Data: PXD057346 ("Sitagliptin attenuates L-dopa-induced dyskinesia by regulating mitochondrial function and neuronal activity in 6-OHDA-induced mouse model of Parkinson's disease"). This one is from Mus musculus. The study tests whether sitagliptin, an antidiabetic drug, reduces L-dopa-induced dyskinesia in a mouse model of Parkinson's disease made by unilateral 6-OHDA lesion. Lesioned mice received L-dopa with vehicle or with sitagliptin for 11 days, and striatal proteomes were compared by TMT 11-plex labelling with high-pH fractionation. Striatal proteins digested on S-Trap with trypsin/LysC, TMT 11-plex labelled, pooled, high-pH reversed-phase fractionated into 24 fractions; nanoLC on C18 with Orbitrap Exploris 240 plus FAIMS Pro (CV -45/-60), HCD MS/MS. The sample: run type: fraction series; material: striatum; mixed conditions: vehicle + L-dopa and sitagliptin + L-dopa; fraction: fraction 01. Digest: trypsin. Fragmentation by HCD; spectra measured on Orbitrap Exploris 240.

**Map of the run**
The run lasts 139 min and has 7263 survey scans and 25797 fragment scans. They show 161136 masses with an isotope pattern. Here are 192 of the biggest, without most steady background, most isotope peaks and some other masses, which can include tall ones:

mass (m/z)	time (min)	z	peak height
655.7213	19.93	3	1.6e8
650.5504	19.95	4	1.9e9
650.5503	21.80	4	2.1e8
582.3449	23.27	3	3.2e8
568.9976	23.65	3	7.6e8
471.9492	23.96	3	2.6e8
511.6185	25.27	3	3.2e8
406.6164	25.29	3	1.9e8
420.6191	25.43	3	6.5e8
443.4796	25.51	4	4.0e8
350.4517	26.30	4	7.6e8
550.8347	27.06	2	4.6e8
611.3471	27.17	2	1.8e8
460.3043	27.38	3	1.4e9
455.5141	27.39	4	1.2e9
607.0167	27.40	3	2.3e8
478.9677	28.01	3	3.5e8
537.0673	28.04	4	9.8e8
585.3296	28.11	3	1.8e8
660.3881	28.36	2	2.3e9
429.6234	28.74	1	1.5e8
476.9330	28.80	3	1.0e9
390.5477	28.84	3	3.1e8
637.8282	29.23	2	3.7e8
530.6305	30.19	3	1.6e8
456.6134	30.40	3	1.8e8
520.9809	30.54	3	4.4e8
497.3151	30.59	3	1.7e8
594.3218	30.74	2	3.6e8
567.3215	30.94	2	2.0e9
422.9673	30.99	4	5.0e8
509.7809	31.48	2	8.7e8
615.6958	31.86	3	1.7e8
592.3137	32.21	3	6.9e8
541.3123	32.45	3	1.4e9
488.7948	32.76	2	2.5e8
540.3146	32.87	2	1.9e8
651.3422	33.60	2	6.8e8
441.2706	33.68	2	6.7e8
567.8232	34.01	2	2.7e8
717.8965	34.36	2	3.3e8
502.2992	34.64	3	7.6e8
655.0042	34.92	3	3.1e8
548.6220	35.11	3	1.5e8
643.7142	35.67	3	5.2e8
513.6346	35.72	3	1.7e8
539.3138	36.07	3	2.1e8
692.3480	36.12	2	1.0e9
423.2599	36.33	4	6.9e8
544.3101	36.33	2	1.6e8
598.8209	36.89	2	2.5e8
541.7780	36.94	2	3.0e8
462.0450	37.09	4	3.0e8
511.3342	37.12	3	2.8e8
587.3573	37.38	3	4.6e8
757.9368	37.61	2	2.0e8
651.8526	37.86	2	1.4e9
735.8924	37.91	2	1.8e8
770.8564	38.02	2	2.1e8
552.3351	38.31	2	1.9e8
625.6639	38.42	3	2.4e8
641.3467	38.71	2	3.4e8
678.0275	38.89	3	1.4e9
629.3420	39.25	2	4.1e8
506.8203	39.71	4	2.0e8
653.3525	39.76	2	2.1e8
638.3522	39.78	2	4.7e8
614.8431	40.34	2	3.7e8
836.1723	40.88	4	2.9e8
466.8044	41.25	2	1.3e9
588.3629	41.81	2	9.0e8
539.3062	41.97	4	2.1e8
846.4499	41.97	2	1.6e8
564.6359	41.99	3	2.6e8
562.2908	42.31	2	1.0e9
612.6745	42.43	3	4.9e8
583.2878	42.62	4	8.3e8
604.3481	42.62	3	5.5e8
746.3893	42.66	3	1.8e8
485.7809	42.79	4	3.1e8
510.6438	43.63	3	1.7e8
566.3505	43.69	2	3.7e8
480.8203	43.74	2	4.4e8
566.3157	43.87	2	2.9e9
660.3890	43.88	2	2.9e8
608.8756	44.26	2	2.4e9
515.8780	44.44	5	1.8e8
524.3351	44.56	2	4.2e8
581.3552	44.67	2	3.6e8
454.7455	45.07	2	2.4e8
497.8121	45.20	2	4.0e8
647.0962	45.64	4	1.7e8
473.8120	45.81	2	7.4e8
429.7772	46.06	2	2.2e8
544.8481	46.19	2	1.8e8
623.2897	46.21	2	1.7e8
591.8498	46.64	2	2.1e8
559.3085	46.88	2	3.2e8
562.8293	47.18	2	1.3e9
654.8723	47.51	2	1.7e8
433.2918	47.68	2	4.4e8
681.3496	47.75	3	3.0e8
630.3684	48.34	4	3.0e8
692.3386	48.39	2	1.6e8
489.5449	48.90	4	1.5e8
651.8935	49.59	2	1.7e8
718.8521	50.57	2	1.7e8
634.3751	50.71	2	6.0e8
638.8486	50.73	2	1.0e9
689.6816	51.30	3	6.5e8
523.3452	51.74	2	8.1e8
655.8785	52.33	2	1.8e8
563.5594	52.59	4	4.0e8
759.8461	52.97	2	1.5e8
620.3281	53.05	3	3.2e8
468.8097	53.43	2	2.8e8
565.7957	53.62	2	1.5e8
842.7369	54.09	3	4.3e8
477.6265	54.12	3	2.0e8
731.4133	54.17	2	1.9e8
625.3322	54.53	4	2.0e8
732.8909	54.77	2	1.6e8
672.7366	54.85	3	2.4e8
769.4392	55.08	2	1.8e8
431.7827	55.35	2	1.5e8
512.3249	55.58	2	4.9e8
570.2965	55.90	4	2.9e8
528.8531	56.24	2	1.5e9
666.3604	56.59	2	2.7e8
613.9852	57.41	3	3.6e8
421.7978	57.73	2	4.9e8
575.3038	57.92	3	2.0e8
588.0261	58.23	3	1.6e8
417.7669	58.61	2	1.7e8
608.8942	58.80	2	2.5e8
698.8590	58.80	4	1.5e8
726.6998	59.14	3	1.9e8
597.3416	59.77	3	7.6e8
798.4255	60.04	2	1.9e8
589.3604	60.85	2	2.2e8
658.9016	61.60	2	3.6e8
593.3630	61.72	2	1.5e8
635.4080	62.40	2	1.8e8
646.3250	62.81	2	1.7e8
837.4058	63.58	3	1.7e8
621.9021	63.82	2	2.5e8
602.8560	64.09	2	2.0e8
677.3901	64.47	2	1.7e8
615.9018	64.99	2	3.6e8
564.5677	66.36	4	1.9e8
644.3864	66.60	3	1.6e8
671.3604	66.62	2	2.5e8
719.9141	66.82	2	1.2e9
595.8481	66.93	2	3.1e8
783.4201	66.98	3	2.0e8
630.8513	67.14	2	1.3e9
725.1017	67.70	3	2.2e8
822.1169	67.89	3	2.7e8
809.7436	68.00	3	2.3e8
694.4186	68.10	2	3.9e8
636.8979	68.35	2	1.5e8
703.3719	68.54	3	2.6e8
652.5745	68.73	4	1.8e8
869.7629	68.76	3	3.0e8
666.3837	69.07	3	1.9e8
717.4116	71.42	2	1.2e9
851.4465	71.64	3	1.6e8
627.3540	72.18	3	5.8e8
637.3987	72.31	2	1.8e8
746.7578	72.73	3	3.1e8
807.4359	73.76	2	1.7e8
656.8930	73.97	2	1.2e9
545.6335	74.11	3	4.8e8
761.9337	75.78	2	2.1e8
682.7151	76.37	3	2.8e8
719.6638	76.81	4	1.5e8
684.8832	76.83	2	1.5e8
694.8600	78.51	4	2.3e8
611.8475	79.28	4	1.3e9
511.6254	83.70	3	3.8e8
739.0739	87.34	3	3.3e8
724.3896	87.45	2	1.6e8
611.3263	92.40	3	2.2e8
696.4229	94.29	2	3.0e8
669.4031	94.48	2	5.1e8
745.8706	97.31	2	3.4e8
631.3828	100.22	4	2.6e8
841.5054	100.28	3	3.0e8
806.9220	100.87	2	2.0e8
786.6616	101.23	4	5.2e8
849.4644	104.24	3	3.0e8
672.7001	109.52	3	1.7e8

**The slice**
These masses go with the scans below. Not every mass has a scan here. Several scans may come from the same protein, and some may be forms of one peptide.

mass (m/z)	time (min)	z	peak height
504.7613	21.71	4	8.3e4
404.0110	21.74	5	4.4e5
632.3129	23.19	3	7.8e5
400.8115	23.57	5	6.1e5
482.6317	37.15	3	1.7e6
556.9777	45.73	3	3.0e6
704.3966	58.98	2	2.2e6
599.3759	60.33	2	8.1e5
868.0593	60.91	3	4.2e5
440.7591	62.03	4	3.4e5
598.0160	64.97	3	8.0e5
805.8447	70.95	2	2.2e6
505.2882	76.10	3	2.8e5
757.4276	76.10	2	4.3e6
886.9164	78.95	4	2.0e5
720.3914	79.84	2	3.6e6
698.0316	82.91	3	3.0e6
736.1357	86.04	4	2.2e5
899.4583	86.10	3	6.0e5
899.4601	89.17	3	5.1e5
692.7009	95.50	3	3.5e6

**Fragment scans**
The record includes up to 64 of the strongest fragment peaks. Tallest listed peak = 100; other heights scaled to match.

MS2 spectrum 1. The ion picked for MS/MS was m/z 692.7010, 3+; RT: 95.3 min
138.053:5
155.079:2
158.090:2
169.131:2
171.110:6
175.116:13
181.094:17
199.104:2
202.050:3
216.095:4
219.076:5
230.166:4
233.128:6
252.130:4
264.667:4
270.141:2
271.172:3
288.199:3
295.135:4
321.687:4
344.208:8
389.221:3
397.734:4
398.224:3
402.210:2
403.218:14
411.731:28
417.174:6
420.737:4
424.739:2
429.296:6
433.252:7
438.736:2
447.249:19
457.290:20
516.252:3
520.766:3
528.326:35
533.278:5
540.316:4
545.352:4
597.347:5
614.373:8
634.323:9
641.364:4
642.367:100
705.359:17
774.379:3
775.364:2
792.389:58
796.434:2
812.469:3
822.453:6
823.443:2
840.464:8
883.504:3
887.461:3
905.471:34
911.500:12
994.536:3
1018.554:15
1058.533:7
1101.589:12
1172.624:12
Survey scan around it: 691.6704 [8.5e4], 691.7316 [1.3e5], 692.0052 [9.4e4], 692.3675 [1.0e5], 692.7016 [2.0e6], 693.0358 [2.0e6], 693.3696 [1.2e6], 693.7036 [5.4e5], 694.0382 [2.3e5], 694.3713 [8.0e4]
Ion assignments: 175.12 = y1 | 288.20 = y2 | 533.28 = y4 | 634.32 = y5 | 705.36 = y6 | 792.39 = y7 | 905.47 = y8 | 1018.55 = y9 | 344.21 = b1 | 457.29 = b2 | 528.33 = b3 | 642.37 = b4 | 840.46 = b6 | 911.50 = b7 | 1058.53 = b8 | 158.09 = y1-NH3 | 271.17 = y2-NH3 | 402.21 = y3-NH3 | 516.25 = y4-NH3 | 774.38 = y7-H2O | 775.36 = y7-NH3 | 887.46 = y8-H2O | 1101.59 = y10-CH4SO | 1172.62 = y11-CH4SO | 822.45 = b6-H2O | 823.44 = b6-NH3 | 994.54 = b8-CH4SO | 429.30 = a2 | 614.37 = a4 | 812.47 = a6 | 883.50 = a7 | 171.11 = internal PT-CO | 181.09 = internal PT-H2O | 199.10 = internal PT | 216.10 = internal TN | 219.08 = internal AM(ox) | 252.13 = internal PTA-H2O | 270.14 = internal PTA | 417.17 = internal PTAM(ox) | 230.17 = cleaved tag
Proposed sequence: (tmt)-NIANPTAM(ox)LLSATNMLR
Certainty: 99%
Source protein: Isocitrate dehydrogenase [NAD] subunit, mitochondrial (Idh3b, Q91VA7)

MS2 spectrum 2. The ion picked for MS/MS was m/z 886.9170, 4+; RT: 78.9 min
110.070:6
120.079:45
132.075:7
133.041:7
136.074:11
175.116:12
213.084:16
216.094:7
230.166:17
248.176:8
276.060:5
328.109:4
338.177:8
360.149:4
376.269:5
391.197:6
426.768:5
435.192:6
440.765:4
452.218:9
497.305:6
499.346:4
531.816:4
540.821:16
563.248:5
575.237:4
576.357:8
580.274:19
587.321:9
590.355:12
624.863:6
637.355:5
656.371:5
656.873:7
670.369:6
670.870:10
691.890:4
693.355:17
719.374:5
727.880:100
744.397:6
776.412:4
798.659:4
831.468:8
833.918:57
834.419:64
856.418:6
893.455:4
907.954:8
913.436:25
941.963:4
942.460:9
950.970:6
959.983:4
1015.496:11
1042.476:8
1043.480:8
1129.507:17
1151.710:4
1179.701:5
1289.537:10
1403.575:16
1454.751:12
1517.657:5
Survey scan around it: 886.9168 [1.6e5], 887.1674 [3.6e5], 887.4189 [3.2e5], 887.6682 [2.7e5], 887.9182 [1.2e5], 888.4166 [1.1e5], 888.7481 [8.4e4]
Ion assignments: 175.12 = y1 | 338.18 = y2 | 452.22 = y3 | 580.27 = y4 | 693.36 = y5 | 856.42 = y6 | 913.44 = y7 | 1042.48 = y8 | 1129.51 = y9 | 1289.54 = y10 | 1403.58 = y11 | 499.35 = b2 | 440.77 = b5^2 | 497.31 = b6^2 | 540.82 = b7^2 | 1179.70 = b8 | 590.36 = b8^2 | 670.37 = b9^2 | 1454.75 = b10 | 727.88 = b10^2 | 776.41 = b11^2 | 833.92 = b12^2 | 950.97 = b14^2 | 435.19 = y3-NH3 | 563.25 = y4-NH3 | 531.82 = b7-H2O^2 | 719.37 = b10-NH3^2 | 941.96 = b14-H2O^2 | 942.46 = b14-NH3^2 | 1151.71 = a8 | 213.08 = internal DP | 216.09 = internal SQ | 276.06 = internal C(cam)D | 328.11 = internal DPD | 360.15 = internal PDF | 575.24 = internal PDFSQ | 110.07 = immonium H | 120.08 = immonium F | 133.04 = immonium C(cam) | 136.07 = immonium Y | 230.17 = cleaved tag | 670.87 = b9^2+i | 834.42 = b12^2+i | 1043.48 = y8+i
Proposed sequence: (tmt)-LRPHFLSVC(cam)DPDFSQINC(cam)SEGYIQNYR
Certainty: 99%
Source protein: Phospholipid phosphatase 3 (Plpp3, Q99JY8)

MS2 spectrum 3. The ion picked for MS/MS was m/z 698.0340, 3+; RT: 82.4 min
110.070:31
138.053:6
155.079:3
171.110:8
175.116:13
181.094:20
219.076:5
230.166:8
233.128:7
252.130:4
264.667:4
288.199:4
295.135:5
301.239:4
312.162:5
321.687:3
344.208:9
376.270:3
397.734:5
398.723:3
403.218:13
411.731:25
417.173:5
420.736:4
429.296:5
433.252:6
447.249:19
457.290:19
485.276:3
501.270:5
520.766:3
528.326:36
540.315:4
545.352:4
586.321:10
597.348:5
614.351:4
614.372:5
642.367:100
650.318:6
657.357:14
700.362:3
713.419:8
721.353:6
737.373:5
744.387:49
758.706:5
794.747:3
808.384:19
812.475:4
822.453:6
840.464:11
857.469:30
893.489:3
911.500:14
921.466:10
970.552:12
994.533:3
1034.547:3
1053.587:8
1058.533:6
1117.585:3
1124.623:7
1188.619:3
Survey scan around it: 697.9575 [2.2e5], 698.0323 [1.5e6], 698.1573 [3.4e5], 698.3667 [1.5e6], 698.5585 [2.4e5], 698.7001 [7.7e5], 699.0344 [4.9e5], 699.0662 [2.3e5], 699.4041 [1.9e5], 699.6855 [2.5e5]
Against scan 1, the neutral mass is about 16.00 Da heavier. Recurring here: scan 1's b2, b3, b4, b6, b7, b8, y1 and y2. Shifted by that mass: that scan's y5 to 650.32, y6 to 721.35, y7 to 808.38, y8 to 921.47, y9 to 1034.55.
Ion assignments: 175.12 = y1 | 288.20 = y2 | 650.32 = y5 | 721.35 = y6 | 808.38 = y7 | 921.47 = y8 | 1034.55 = y9 | 344.21 = b1 | 457.29 = b2 | 528.33 = b3 | 642.37 = b4 | 840.46 = b6 | 911.50 = b7 | 1058.53 = b8 | 485.28 = y4-CH4SO | 586.32 = y5-CH4SO | 657.36 = y6-CH4SO | 744.39 = y7-CH4SO | 857.47 = y8-CH4SO | 970.55 = y9-CH4SO | 1117.59 = y10-CH4SO | 1188.62 = y11-CH4SO | 822.45 = b6-H2O | 893.49 = b7-H2O | 994.53 = b8-CH4SO | 429.30 = a2 | 614.37 = a4 | 219.08 = internal AM(ox) | 417.17 = internal PTAM(ox) | 230.17 = cleaved tag
Proposed sequence: (tmt)-NIANPTAM(ox)LLSATNM(ox)LR
Certainty: 99%
Source protein: Isocitrate dehydrogenase [NAD] subunit, mitochondrial (Idh3b, Q91VA7)

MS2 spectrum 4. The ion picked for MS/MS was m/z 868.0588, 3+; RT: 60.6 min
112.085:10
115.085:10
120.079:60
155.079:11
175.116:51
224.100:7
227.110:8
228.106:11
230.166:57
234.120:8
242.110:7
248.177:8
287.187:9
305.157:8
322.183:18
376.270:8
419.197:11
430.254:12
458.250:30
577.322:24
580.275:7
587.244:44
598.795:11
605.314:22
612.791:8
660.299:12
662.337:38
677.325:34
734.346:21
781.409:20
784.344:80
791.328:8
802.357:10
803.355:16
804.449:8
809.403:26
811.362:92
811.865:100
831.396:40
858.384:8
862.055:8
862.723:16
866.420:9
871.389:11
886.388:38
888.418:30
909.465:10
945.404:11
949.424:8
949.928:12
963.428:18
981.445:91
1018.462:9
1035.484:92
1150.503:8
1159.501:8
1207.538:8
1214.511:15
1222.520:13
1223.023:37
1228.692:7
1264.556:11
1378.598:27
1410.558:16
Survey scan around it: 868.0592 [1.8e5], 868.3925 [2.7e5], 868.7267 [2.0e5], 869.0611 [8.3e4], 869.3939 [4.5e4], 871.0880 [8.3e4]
Ion assignments: 175.12 = y1 | 322.18 = y2 | 580.28 = y5 | 677.33 = y6 | 734.35 = y7 | 831.40 = y8 | 888.42 = y9 | 1035.48 = y10 | 1150.50 = y11 | 1207.54 = y12 | 1264.56 = y13 | 1378.60 = y15 | 811.36 = y17^2 | 287.19 = b1 | 458.25 = b3 | 605.31 = b4 | 662.34 = b5 | 809.40 = b6 | 866.42 = b7 | 981.45 = b8 | 612.79 = b10^2 | 784.34 = b15^2 | 886.39 = b17^2 | 963.43 = b19^2 | 305.16 = y2-NH3 | 419.20 = y3-NH3 | 660.30 = y6-NH3 | 871.39 = y9-NH3 | 1018.46 = y10-NH3 | 802.36 = y17-H2O^2 | 430.25 = a3 | 577.32 = a4 | 781.41 = a6 | 862.06 = parent-H2O^3 | 155.08 = internal GP | 224.10 = internal PGS-H2O | 242.11 = internal PGS | 112.09 = immonium R-NH3 | 120.08 = immonium F | 230.17 = cleaved tag | 811.87 = y17^2+i
Proposed sequence: (tmt)-GGNFGFGDSRGGGGN(deam)FGPGPGSNFR
Certainty: 99%
Source protein: Heterogeneous nuclear ribonucleoproteins A2/B1 (Hnrnpa2b1, O88569)

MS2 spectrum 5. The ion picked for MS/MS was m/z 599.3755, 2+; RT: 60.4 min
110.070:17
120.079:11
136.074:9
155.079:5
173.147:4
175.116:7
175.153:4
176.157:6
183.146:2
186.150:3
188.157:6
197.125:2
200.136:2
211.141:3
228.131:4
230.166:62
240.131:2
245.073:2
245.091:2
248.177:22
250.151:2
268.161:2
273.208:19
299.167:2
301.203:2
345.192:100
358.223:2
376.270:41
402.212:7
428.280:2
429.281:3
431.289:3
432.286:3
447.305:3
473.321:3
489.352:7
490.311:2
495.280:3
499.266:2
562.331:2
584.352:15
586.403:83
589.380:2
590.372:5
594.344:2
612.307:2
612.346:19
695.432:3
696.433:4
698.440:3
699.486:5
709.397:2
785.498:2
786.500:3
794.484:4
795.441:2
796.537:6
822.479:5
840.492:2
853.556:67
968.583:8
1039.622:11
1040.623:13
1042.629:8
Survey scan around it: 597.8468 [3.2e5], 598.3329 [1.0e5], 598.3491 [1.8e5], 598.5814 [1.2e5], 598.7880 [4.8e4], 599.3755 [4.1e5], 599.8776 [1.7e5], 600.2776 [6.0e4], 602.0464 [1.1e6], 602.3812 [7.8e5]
Ion assignments: 376.27 = y1 | 473.32 = y2 | 586.40 = y3 | 699.49 = y4 | 796.54 = y5 | 853.56 = y6 | 345.19 = b1 | 402.21 = b2 | 499.27 = b3 | 612.35 = b4 | 822.48 = b6 | 584.35 = a4 | 794.48 = a6 | 590.37 = parent-H2O^2 | 155.08 = internal GP | 183.15 = internal PL-CO | 211.14 = internal PL | 268.16 = internal GPL | 230.17 = cleaved tag
Proposed sequence: (tmt)-DGPLLPK(tmt)
Certainty: 65%
Other possibilities: (tmt)-DGLPLPK(tmt) (5%); something else (30%)

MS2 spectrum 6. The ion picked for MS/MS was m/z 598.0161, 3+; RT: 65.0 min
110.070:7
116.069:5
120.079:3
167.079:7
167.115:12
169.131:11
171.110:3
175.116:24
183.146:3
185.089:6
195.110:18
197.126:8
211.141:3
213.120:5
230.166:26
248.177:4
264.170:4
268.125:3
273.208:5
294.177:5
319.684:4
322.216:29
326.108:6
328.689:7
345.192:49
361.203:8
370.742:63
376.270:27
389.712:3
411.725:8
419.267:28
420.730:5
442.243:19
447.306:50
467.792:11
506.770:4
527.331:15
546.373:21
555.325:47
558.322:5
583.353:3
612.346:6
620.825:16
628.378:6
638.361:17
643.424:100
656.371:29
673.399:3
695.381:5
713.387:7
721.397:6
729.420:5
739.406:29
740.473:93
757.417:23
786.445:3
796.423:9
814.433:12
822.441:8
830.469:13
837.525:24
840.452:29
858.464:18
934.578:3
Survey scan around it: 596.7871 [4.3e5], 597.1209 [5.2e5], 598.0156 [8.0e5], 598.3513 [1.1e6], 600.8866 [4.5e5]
Ion assignments: 376.27 = y1 | 447.31 = y2 | 546.37 = y3 | 643.42 = y4 | 322.22 = y4^2 | 740.47 = y5 | 370.74 = y5^2 | 837.53 = y6 | 419.27 = y6^2 | 934.58 = y7 | 467.79 = y7^2 | 345.19 = b1 | 442.24 = b2 | 555.33 = b3 | 656.37 = b4 | 757.42 = b5 | 858.46 = b6 | 638.36 = b4-H2O | 739.41 = b5-H2O | 840.45 = b6-H2O | 527.33 = a3 | 628.38 = a4 | 729.42 = a5 | 830.47 = a6 | 167.12 = internal PP-CO | 169.13 = internal PV-CO | 171.11 = internal VA | 183.15 = internal PL-CO | 195.11 = internal PP | 197.13 = internal PV | 211.14 = internal PL | 294.18 = internal PPV | 230.17 = cleaved tag
Proposed sequence: (tmt)-DPLTTTPPPPVAK(tmt)
Certainty: 99%
Source protein: Arf-GAP with SH3 domain, ANK repeat and PH domain-containing protein 2 (Asap2, Q7SIG6)

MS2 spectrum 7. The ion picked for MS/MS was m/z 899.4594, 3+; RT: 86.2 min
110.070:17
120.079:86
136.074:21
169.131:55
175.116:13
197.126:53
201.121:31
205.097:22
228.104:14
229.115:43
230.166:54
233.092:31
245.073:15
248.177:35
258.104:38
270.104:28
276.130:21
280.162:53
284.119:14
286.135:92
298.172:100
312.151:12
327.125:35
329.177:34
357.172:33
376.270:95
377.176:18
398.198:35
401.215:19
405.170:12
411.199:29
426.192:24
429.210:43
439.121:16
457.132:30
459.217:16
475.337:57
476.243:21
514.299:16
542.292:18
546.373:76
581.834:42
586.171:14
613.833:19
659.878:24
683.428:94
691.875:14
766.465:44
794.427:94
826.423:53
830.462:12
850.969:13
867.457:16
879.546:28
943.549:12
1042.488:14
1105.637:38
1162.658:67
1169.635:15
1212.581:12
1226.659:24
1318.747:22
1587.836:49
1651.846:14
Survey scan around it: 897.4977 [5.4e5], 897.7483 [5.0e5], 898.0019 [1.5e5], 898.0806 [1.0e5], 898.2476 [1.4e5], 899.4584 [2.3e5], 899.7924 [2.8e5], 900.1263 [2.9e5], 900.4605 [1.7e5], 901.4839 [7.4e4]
Ion assignments: 376.27 = y1 | 475.34 = y2 | 546.37 = y3 | 683.43 = y4 | 830.46 = y5 | 943.55 = y6 | 1169.64 = y8 | 1226.66 = y9 | 613.83 = y9^2 | 691.88 = y11^2 | 1651.85 = y14 | 826.42 = y14^2 | 229.12 = b2 | 286.14 = b3 | 357.17 = b4 | 766.47 = y5-CH4SO | 879.55 = y6-CH4SO | 1105.64 = y8-CH4SO | 1162.66 = y9-CH4SO | 581.83 = y9-CH4SO^2 | 1318.75 = y11-CH4SO | 659.88 = y11-CH4SO^2 | 1587.84 = y14-CH4SO | 794.43 = y14-CH4SO^2 | 201.12 = a2 | 329.18 = a4 | 258.10 = internal EGA | 270.10 = internal PGD | 276.13 = internal GAF | 280.16 = internal PVT-H2O | 284.12 = internal GPE | 298.17 = internal PVT | 327.13 = internal PGDG | 405.17 = internal EGAF | 426.19 = internal PGDGV | 429.21 = internal PVTM | 542.29 = internal PVTML | 110.07 = immonium H | 120.08 = immonium F | 230.17 = cleaved tag
Proposed sequence: VEGAFPVTMLPGDGVGPELM(ox)HAVK(tmt)
Certainty: 99%
Source protein: Isocitrate dehydrogenase [NAD] subunit, mitochondrial (Idh3b, Q91VA7)

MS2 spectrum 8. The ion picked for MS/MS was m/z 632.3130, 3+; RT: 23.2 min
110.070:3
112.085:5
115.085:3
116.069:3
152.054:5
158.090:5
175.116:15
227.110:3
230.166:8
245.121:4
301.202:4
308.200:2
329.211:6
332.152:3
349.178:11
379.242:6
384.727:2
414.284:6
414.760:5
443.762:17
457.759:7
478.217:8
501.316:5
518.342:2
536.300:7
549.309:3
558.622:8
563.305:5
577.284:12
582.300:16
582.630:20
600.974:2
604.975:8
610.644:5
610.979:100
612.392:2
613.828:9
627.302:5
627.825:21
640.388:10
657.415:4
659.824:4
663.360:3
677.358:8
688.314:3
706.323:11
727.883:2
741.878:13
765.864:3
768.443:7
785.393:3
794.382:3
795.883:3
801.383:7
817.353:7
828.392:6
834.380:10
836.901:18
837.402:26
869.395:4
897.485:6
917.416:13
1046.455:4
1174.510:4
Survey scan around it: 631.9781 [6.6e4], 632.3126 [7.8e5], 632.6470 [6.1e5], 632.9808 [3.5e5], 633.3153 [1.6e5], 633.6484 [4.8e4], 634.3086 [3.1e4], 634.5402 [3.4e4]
Ion assignments: 175.12 = y1 | 349.18 = y3 | 478.22 = y4 | 577.28 = y5 | 706.32 = y6 | 834.38 = y7 | 301.20 = b1 | 414.28 = b2 | 501.32 = b3 | 657.42 = b4 | 329.21 = b4^2 | 457.76 = b6^2 | 659.82 = b9^2 | 158.09 = y1-NH3 | 245.12 = y2-NH3 | 332.15 = y3-NH3 | 688.31 = y6-H2O | 817.35 = y7-NH3 | 917.42 = y8-CH4SO | 1046.46 = y9-CH4SO | 1174.51 = y10-CH4SO | 640.39 = b4-NH3 | 768.44 = b5-NH3 | 384.73 = b5-NH3^2 | 897.49 = b6-NH3 | 610.98 = parent-CH4SO^3 | 112.09 = immonium R-NH3 | 230.17 = cleaved tag
Proposed sequence: (tmt)-ALSRQEM(ox)QEVQ(deam)SSR
Certainty: 99%
Source protein: Heterogeneous nuclear ribonucleoproteins A2/B1 (Hnrnpa2b1, O88569)

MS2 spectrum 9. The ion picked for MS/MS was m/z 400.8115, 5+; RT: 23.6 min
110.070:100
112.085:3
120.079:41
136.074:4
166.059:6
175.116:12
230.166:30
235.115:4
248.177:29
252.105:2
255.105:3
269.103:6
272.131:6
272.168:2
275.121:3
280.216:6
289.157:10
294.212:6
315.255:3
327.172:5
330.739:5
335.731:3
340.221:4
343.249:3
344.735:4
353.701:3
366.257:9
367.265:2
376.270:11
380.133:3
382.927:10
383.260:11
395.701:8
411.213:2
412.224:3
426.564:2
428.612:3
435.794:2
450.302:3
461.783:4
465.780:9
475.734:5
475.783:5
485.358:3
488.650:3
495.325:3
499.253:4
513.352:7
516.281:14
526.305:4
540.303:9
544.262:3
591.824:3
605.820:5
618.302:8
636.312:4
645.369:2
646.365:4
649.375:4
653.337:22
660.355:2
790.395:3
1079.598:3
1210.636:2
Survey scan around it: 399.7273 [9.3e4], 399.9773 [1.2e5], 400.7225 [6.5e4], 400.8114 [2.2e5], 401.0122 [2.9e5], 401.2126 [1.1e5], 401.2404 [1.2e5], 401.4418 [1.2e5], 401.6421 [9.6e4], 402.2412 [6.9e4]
Ion assignments: 175.12 = y1 | 289.16 = y2 | 516.28 = y4 | 653.34 = y5 | 327.17 = y5^2 | 790.40 = y6 | 395.70 = y6^2 | 294.21 = b1^2 | 344.74 = b2^2 | 475.78 = b4^2 | 1079.60 = b5 | 540.30 = b5^2 | 1210.64 = b6 | 605.82 = b6^2 | 272.13 = y2-NH3 | 499.25 = y4-NH3 | 636.31 = y5-NH3 | 335.73 = b2-H2O^2 | 252.11 = internal HN | 269.10 = internal MH | 275.12 = internal HH | 110.07 = immonium H | 112.09 = immonium R-NH3 | 120.08 = immonium F | 230.17 = cleaved tag
Proposed sequence: (tmt)-K(tmt)TDFEMHHNINR
Certainty: 99%
Source protein: Dedicator of cytokinesis protein 10 (Dock10, Q8BZN6)

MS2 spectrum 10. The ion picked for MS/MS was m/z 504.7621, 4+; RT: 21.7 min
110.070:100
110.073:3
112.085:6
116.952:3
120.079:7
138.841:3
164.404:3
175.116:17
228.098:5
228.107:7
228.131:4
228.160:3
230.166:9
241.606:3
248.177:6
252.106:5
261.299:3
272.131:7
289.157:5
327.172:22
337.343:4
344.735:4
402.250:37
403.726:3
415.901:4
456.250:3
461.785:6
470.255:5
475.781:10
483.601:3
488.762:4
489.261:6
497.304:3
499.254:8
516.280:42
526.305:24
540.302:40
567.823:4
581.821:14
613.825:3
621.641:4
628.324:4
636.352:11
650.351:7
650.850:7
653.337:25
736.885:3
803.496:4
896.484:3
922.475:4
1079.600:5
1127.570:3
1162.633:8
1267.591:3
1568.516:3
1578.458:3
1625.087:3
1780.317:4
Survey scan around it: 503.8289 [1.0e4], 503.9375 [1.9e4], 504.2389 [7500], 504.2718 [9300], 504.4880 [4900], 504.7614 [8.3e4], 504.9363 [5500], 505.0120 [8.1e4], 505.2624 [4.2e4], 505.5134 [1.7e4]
Relative to scan 9, the neutral mass is about 16.00 Da heavier. The peaks in common include that scan's b4^2, b5, b5^2, y1, y2, y4, y5 and y5^2. Moved by the same mass, divided by the ion's charge: scan 9's b6^2 to 613.83.
Ion assignments: 175.12 = y1 | 289.16 = y2 | 516.28 = y4 | 653.34 = y5 | 327.17 = y5^2 | 344.74 = b2^2 | 803.50 = b3 | 402.25 = b3^2 | 475.78 = b4^2 | 1079.60 = b5 | 540.30 = b5^2 | 613.83 = b6^2 | 272.13 = y2-NH3 | 499.25 = y4-NH3 | 1162.63 = b6-CH4SO | 488.76 = parent-CH4SO^4 | 228.13 = internal NI | 252.11 = internal HN | 110.07 = immonium H | 112.09 = immonium R-NH3 | 120.08 = immonium F | 230.17 = cleaved tag
Proposed sequence: (tmt)-K(tmt)TDFEM(ox)HHNINR
Certainty: 99%
Source protein: Dedicator of cytokinesis protein 10 (Dock10, Q8BZN6)

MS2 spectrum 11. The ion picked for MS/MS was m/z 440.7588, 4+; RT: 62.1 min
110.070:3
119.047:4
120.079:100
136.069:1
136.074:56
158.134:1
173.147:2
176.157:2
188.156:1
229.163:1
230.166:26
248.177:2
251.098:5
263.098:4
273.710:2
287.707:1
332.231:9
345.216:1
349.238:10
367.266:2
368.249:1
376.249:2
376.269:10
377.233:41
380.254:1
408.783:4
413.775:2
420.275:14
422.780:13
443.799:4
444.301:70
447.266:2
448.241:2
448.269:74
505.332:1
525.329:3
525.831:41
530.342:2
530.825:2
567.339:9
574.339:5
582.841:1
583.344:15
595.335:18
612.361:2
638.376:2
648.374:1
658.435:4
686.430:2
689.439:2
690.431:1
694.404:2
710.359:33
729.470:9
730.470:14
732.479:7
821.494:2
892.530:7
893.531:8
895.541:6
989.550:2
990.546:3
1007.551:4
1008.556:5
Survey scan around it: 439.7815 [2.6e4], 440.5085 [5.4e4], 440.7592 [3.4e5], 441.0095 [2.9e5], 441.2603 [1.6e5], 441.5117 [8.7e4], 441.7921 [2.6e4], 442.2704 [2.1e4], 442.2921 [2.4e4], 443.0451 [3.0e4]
Ion assignments: 376.27 = y1 | 367.27 = y2^2 | 408.78 = y3^2 | 444.30 = y4^2 | 525.83 = y5^2 | 583.34 = y6^2 | 377.23 = b1 | 448.27 = b2 | 595.34 = b3 | 710.36 = b4 | 574.34 = y6-H2O^2 | 349.24 = a1 | 420.28 = a2 | 567.34 = a3 | 263.10 = internal FD | 120.08 = immonium F | 136.07 = immonium Y | 230.17 = cleaved tag
Proposed sequence: (tmt)-FAFDYAT(-h2o)K(tmt)K(tmt)
Certainty: 90%
Source protein: Isocitrate dehydrogenase [NAD] subunit, mitochondrial (Idh3b, Q91VA7)

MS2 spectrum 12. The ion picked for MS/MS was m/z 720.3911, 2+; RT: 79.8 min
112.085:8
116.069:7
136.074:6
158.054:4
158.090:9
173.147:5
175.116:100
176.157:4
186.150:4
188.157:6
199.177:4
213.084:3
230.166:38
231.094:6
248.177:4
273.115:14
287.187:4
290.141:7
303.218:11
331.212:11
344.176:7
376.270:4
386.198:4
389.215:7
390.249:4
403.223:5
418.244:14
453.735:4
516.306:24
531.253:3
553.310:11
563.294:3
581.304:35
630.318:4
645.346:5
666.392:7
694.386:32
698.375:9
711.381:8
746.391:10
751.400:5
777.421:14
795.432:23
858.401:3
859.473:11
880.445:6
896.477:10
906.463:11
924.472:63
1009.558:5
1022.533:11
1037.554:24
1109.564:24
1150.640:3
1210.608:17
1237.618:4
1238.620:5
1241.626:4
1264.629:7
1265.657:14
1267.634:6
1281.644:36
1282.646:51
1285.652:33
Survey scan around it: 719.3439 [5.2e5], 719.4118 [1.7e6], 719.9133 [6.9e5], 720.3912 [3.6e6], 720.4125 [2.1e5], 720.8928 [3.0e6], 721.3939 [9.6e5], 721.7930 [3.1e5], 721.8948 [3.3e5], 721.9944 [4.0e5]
Ion assignments: 175.12 = y1 | 290.14 = y2 | 403.22 = y3 | 516.31 = y4 | 645.35 = y5 | 746.39 = y6 | 859.47 = y7 | 1022.53 = y8 | 1109.56 = y9 | 331.21 = b1 | 418.24 = b2 | 581.30 = b3 | 694.39 = b4 | 795.43 = b5 | 924.47 = b6 | 1037.55 = b7 | 1150.64 = b8 | 1265.66 = b9 | 158.09 = y1-NH3 | 273.12 = y2-NH3 | 386.20 = y3-NH3 | 563.29 = b3-H2O | 777.42 = b5-H2O | 906.46 = b6-H2O | 303.22 = a1 | 390.25 = a2 | 553.31 = a3 | 666.39 = a4 | 896.48 = a6 | 1009.56 = a7 | 711.38 = parent-H2O^2 | 213.08 = internal TE-H2O | 231.09 = internal TE | 344.18 = internal LTE | 112.09 = immonium R-NH3 | 136.07 = immonium Y | 230.17 = cleaved tag
Proposed sequence: (tmt)-TSYLTELIDR
Certainty: 99%
Source protein: Serine/threonine-protein kinase 24 (Stk24, Q99KH8) (or a close relative)

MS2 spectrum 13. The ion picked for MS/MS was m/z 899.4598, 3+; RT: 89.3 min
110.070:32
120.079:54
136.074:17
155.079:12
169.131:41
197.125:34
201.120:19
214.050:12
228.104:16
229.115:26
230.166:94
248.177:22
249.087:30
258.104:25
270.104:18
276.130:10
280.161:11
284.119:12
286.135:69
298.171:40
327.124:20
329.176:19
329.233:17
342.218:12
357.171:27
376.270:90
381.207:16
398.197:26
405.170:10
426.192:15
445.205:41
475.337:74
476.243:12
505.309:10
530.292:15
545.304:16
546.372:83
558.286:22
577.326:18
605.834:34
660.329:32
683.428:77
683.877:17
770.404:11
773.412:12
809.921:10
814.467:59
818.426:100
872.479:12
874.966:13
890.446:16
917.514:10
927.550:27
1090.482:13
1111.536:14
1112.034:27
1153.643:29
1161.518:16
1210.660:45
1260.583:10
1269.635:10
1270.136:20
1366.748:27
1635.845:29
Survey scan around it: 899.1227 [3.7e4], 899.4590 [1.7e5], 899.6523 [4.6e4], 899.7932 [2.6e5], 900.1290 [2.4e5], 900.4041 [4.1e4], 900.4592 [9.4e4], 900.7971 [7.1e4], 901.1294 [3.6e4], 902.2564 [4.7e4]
The same precursor as scan 7, but 3 min later. A modification may sit on another residue here, which would move the fragments between the two sites. Recurring here: scan 7's b2, b3, b4, y1, y2, y3 and y4.
Ion assignments: 376.27 = y1 | 475.34 = y2 | 546.37 = y3 | 683.43 = y4 | 342.22 = y4^2 | 814.47 = y5 | 927.55 = y6 | 1153.64 = y8 | 577.33 = y8^2 | 1210.66 = y9 | 605.83 = y9^2 | 1366.75 = y11 | 683.88 = y11^2 | 1635.85 = y14 | 818.43 = y14^2 | 874.97 = y15^2 | 229.12 = b2 | 286.14 = b3 | 357.17 = b4 | 201.12 = a2 | 329.18 = a4 | 155.08 = internal PG | 169.13 = internal PV-CO | 197.13 = internal PV | 249.09 = internal TM(ox) | 258.10 = internal EGA | 270.10 = internal PGD | 276.13 = internal GAF | 280.16 = internal PVT-H2O | 284.12 = internal GPE | 298.17 = internal PVT | 327.12 = internal PGDG | 405.17 = internal EGAF | 426.19 = internal PGDGV | 445.21 = internal PVTM(ox) | 558.29 = internal PVTM(ox)L | 110.07 = immonium H | 120.08 = immonium F | 230.17 = cleaved tag
Proposed sequence: VEGAFPVTM(ox)LPGDGVGPELMHAVK(tmt)
Certainty: 95%
Source protein: Isocitrate dehydrogenase [NAD] subunit, mitochondrial (Idh3b, Q91VA7)

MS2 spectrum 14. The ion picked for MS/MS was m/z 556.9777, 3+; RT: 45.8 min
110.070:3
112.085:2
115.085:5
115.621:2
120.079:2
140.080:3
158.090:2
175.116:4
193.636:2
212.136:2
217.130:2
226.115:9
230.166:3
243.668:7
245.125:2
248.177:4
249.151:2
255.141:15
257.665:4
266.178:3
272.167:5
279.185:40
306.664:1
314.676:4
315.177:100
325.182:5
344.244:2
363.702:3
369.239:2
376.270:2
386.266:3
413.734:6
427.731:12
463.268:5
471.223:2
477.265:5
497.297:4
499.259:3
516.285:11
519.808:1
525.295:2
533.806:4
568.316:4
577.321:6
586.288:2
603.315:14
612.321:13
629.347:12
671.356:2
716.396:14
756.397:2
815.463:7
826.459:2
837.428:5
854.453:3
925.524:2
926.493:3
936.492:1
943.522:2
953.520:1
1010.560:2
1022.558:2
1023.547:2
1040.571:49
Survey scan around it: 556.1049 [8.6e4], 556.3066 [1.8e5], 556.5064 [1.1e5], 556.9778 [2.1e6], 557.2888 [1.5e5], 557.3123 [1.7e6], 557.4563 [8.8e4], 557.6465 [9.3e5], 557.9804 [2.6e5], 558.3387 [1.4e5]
Ion assignments: 175.12 = y1 | 272.17 = y2 | 516.29 = y4 | 603.32 = y5 | 716.40 = y6 | 815.46 = y7 | 943.52 = y8 | 1040.57 = y9 | 386.27 = b1 | 193.64 = b1^2 | 257.67 = b2^2 | 629.35 = b3 | 315.18 = b3^2 | 363.70 = b4^2 | 854.45 = b5 | 427.73 = b5^2 | 953.52 = b6 | 477.27 = b6^2 | 533.81 = b7^2 | 577.32 = b8^2 | 158.09 = y1-NH3 | 255.14 = y2-NH3 | 499.26 = y4-NH3 | 586.29 = y5-NH3 | 926.49 = y8-NH3 | 1022.56 = y9-H2O | 1023.55 = y9-NH3 | 497.30 = b2-NH3 | 249.15 = b2-NH3^2 | 612.32 = b3-NH3 | 306.66 = b3-NH3^2 | 837.43 = b5-NH3 | 936.49 = b6-NH3 | 525.30 = b7-NH3^2 | 568.32 = b8-H2O^2 | 826.46 = a5 | 925.52 = a6 | 217.13 = internal PF-CO | 226.12 = internal PQ | 245.13 = internal PF | 325.18 = internal PQV | 112.09 = immonium R-NH3 | 120.08 = immonium F | 230.17 = cleaved tag
Proposed sequence: (tmt)-RQDPQVLSPFPR
Certainty: 99%
Source protein: Transcriptional repressor NF-X1 (Nfx1, B1AY10)

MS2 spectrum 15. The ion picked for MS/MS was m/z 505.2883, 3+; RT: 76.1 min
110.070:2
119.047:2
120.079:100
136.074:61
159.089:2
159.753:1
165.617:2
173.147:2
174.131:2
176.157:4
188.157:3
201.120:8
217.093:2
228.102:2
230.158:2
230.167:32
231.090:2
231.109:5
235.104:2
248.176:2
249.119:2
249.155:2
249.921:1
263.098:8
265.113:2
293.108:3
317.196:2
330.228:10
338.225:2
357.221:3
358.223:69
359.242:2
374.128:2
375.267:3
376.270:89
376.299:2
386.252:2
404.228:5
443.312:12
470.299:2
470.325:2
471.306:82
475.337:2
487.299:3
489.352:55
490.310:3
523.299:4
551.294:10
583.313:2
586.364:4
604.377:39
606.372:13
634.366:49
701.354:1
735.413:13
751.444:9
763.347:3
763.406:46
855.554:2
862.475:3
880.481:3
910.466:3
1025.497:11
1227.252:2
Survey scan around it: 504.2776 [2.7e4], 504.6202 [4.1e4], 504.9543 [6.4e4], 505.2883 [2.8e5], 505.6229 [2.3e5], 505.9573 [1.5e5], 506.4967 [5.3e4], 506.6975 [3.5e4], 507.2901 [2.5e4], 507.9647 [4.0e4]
Ion assignments: 376.27 = y1 | 489.35 = y2 | 604.38 = y3 | 751.44 = y4 | 880.48 = y5 | 358.22 = b1 | 471.31 = b2 | 634.37 = b3 | 763.41 = b4 | 910.47 = b5 | 1025.50 = b6 | 359.24 = y1-NH3 | 586.36 = y3-H2O | 862.48 = y5-H2O | 330.23 = a1 | 443.31 = a2 | 606.37 = a3 | 735.41 = a4 | 235.10 = internal FD-CO | 263.10 = internal FD | 265.11 = internal YE-CO | 293.11 = internal YE | 120.08 = immonium F | 136.07 = immonium Y | 230.17 = cleaved tag
Proposed sequence: (tmt)-QLYEFDIK(tmt)
Certainty: 99%
Source protein: N-acetylglucosamine-6-sulfatase (Gns, Q8BFR4)

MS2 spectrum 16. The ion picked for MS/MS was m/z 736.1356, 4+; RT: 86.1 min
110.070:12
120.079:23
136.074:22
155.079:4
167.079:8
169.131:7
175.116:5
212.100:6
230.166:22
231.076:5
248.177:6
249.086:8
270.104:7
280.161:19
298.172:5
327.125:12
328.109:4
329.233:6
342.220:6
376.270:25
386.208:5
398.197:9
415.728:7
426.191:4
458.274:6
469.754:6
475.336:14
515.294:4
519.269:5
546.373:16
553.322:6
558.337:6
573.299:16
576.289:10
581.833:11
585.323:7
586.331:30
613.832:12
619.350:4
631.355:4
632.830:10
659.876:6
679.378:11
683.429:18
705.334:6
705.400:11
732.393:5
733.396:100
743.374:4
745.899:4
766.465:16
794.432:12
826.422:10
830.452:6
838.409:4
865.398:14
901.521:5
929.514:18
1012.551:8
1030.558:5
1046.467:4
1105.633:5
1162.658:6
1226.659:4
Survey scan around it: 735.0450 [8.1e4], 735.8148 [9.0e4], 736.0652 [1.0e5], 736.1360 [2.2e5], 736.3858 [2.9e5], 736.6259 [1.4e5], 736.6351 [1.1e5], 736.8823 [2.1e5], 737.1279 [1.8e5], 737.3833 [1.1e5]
Relative to scan 13, the neutral mass is about 245.16 Da heavier. The peaks in common include scan 13's y1, y2, y3, y4 and y4^2.
Ion assignments: 376.27 = y1 | 475.34 = y2 | 546.37 = y3 | 683.43 = y4 | 342.22 = y4^2 | 585.32 = y8^2 | 1226.66 = y9 | 613.83 = y9^2 | 826.42 = y14^2 | 329.23 = b1 | 458.27 = b2 | 515.29 = b3 | 586.33 = b4 | 733.40 = b5 | 830.45 = b6 | 929.51 = b7 | 1030.56 = b8 | 766.47 = y5-CH4SO | 1105.63 = y8-CH4SO | 553.32 = y8-CH4SO^2 | 1162.66 = y9-CH4SO | 581.83 = y9-CH4SO^2 | 1012.55 = b8-H2O | 558.34 = a4 | 705.40 = a5 | 901.52 = a7 | 155.08 = internal PG | 231.08 = internal TM(ox)-H2O | 249.09 = internal TM(ox) | 270.10 = internal PGD | 280.16 = internal PVT-H2O | 298.17 = internal PVT | 327.13 = internal PGDG | 426.19 = internal PGDGV | 110.07 = immonium H | 120.08 = immonium F | 230.17 = cleaved tag
Proposed sequence: (tmt)-VEGAFPVTM(ox)LPGDGVGPELM(ox)HAVK(tmt)
Certainty: 99%
Source protein: Isocitrate dehydrogenase [NAD] subunit, mitochondrial (Idh3b, Q91VA7)

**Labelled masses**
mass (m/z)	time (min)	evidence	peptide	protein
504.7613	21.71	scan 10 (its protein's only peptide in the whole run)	(tmt)-K(tmt)TDFEM(ox)HHNINR	Dock10 (rests on one peptide)
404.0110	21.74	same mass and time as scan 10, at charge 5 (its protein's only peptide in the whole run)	(tmt)-K(tmt)TDFEM(ox)HHNINR	Dock10 (rests on one peptide)
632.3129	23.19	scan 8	(tmt)-ALSRQEM(ox)QEVQ(deam)SSR	Hnrnpa2b1
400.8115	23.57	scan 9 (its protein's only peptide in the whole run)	(tmt)-K(tmt)TDFEMHHNINR	Dock10 (rests on one peptide)
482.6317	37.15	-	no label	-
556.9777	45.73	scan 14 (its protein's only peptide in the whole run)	(tmt)-RQDPQVLSPFPR	Nfx1 (rests on one peptide)
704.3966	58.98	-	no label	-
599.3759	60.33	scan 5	(tmt)-DGPLLPK(tmt) (uncertain)	-
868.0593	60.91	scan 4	(tmt)-GGNFGFGDSRGGGGN(deam)FGPGPGSNFR	Hnrnpa2b1
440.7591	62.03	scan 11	(tmt)-FAFDYAT(-h2o)K(tmt)K(tmt)	Idh3b
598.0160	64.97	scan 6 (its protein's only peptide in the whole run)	(tmt)-DPLTTTPPPPVAK(tmt)	Asap2 (rests on one peptide)
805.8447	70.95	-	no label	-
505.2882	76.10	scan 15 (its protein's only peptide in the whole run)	(tmt)-QLYEFDIK(tmt)	Gns (rests on one peptide)
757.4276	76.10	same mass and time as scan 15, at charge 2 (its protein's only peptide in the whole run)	(tmt)-QLYEFDIK(tmt)	Gns (rests on one peptide)
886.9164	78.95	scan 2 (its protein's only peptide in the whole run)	(tmt)-LRPHFLSVC(cam)DPDFSQINC(cam)SEGYIQNYR	Plpp3 (rests on one peptide)
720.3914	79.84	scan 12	(tmt)-TSYLTELIDR	Stk24 (or a close relative)
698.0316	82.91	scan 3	(tmt)-NIANPTAM(ox)LLSATNM(ox)LR	Idh3b
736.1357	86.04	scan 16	(tmt)-VEGAFPVTM(ox)LPGDGVGPELM(ox)HAVK(tmt)	Idh3b
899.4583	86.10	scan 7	VEGAFPVTMLPGDGVGPELM(ox)HAVK(tmt)	Idh3b
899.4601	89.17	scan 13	VEGAFPVTM(ox)LPGDGVGPELMHAVK(tmt)	Idh3b
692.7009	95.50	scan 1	(tmt)-NIANPTAM(ox)LLSATNMLR	Idh3b

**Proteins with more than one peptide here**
- Scans 1, 3, 7, 11, 13 and 16: 3 peptides of Isocitrate dehydrogenase [NAD] subunit, mitochondrial (Idh3b, Q91VA7). These scans cover residues 44-67, 199-207 and 317-333 of its 384 residues.
- Scans 4 and 8: 2 peptides of Heterogeneous nuclear ribonucleoproteins A2/B1 (Hnrnpa2b1, O88569). These scans cover residues 187-200 and 204-228 of its 353 residues.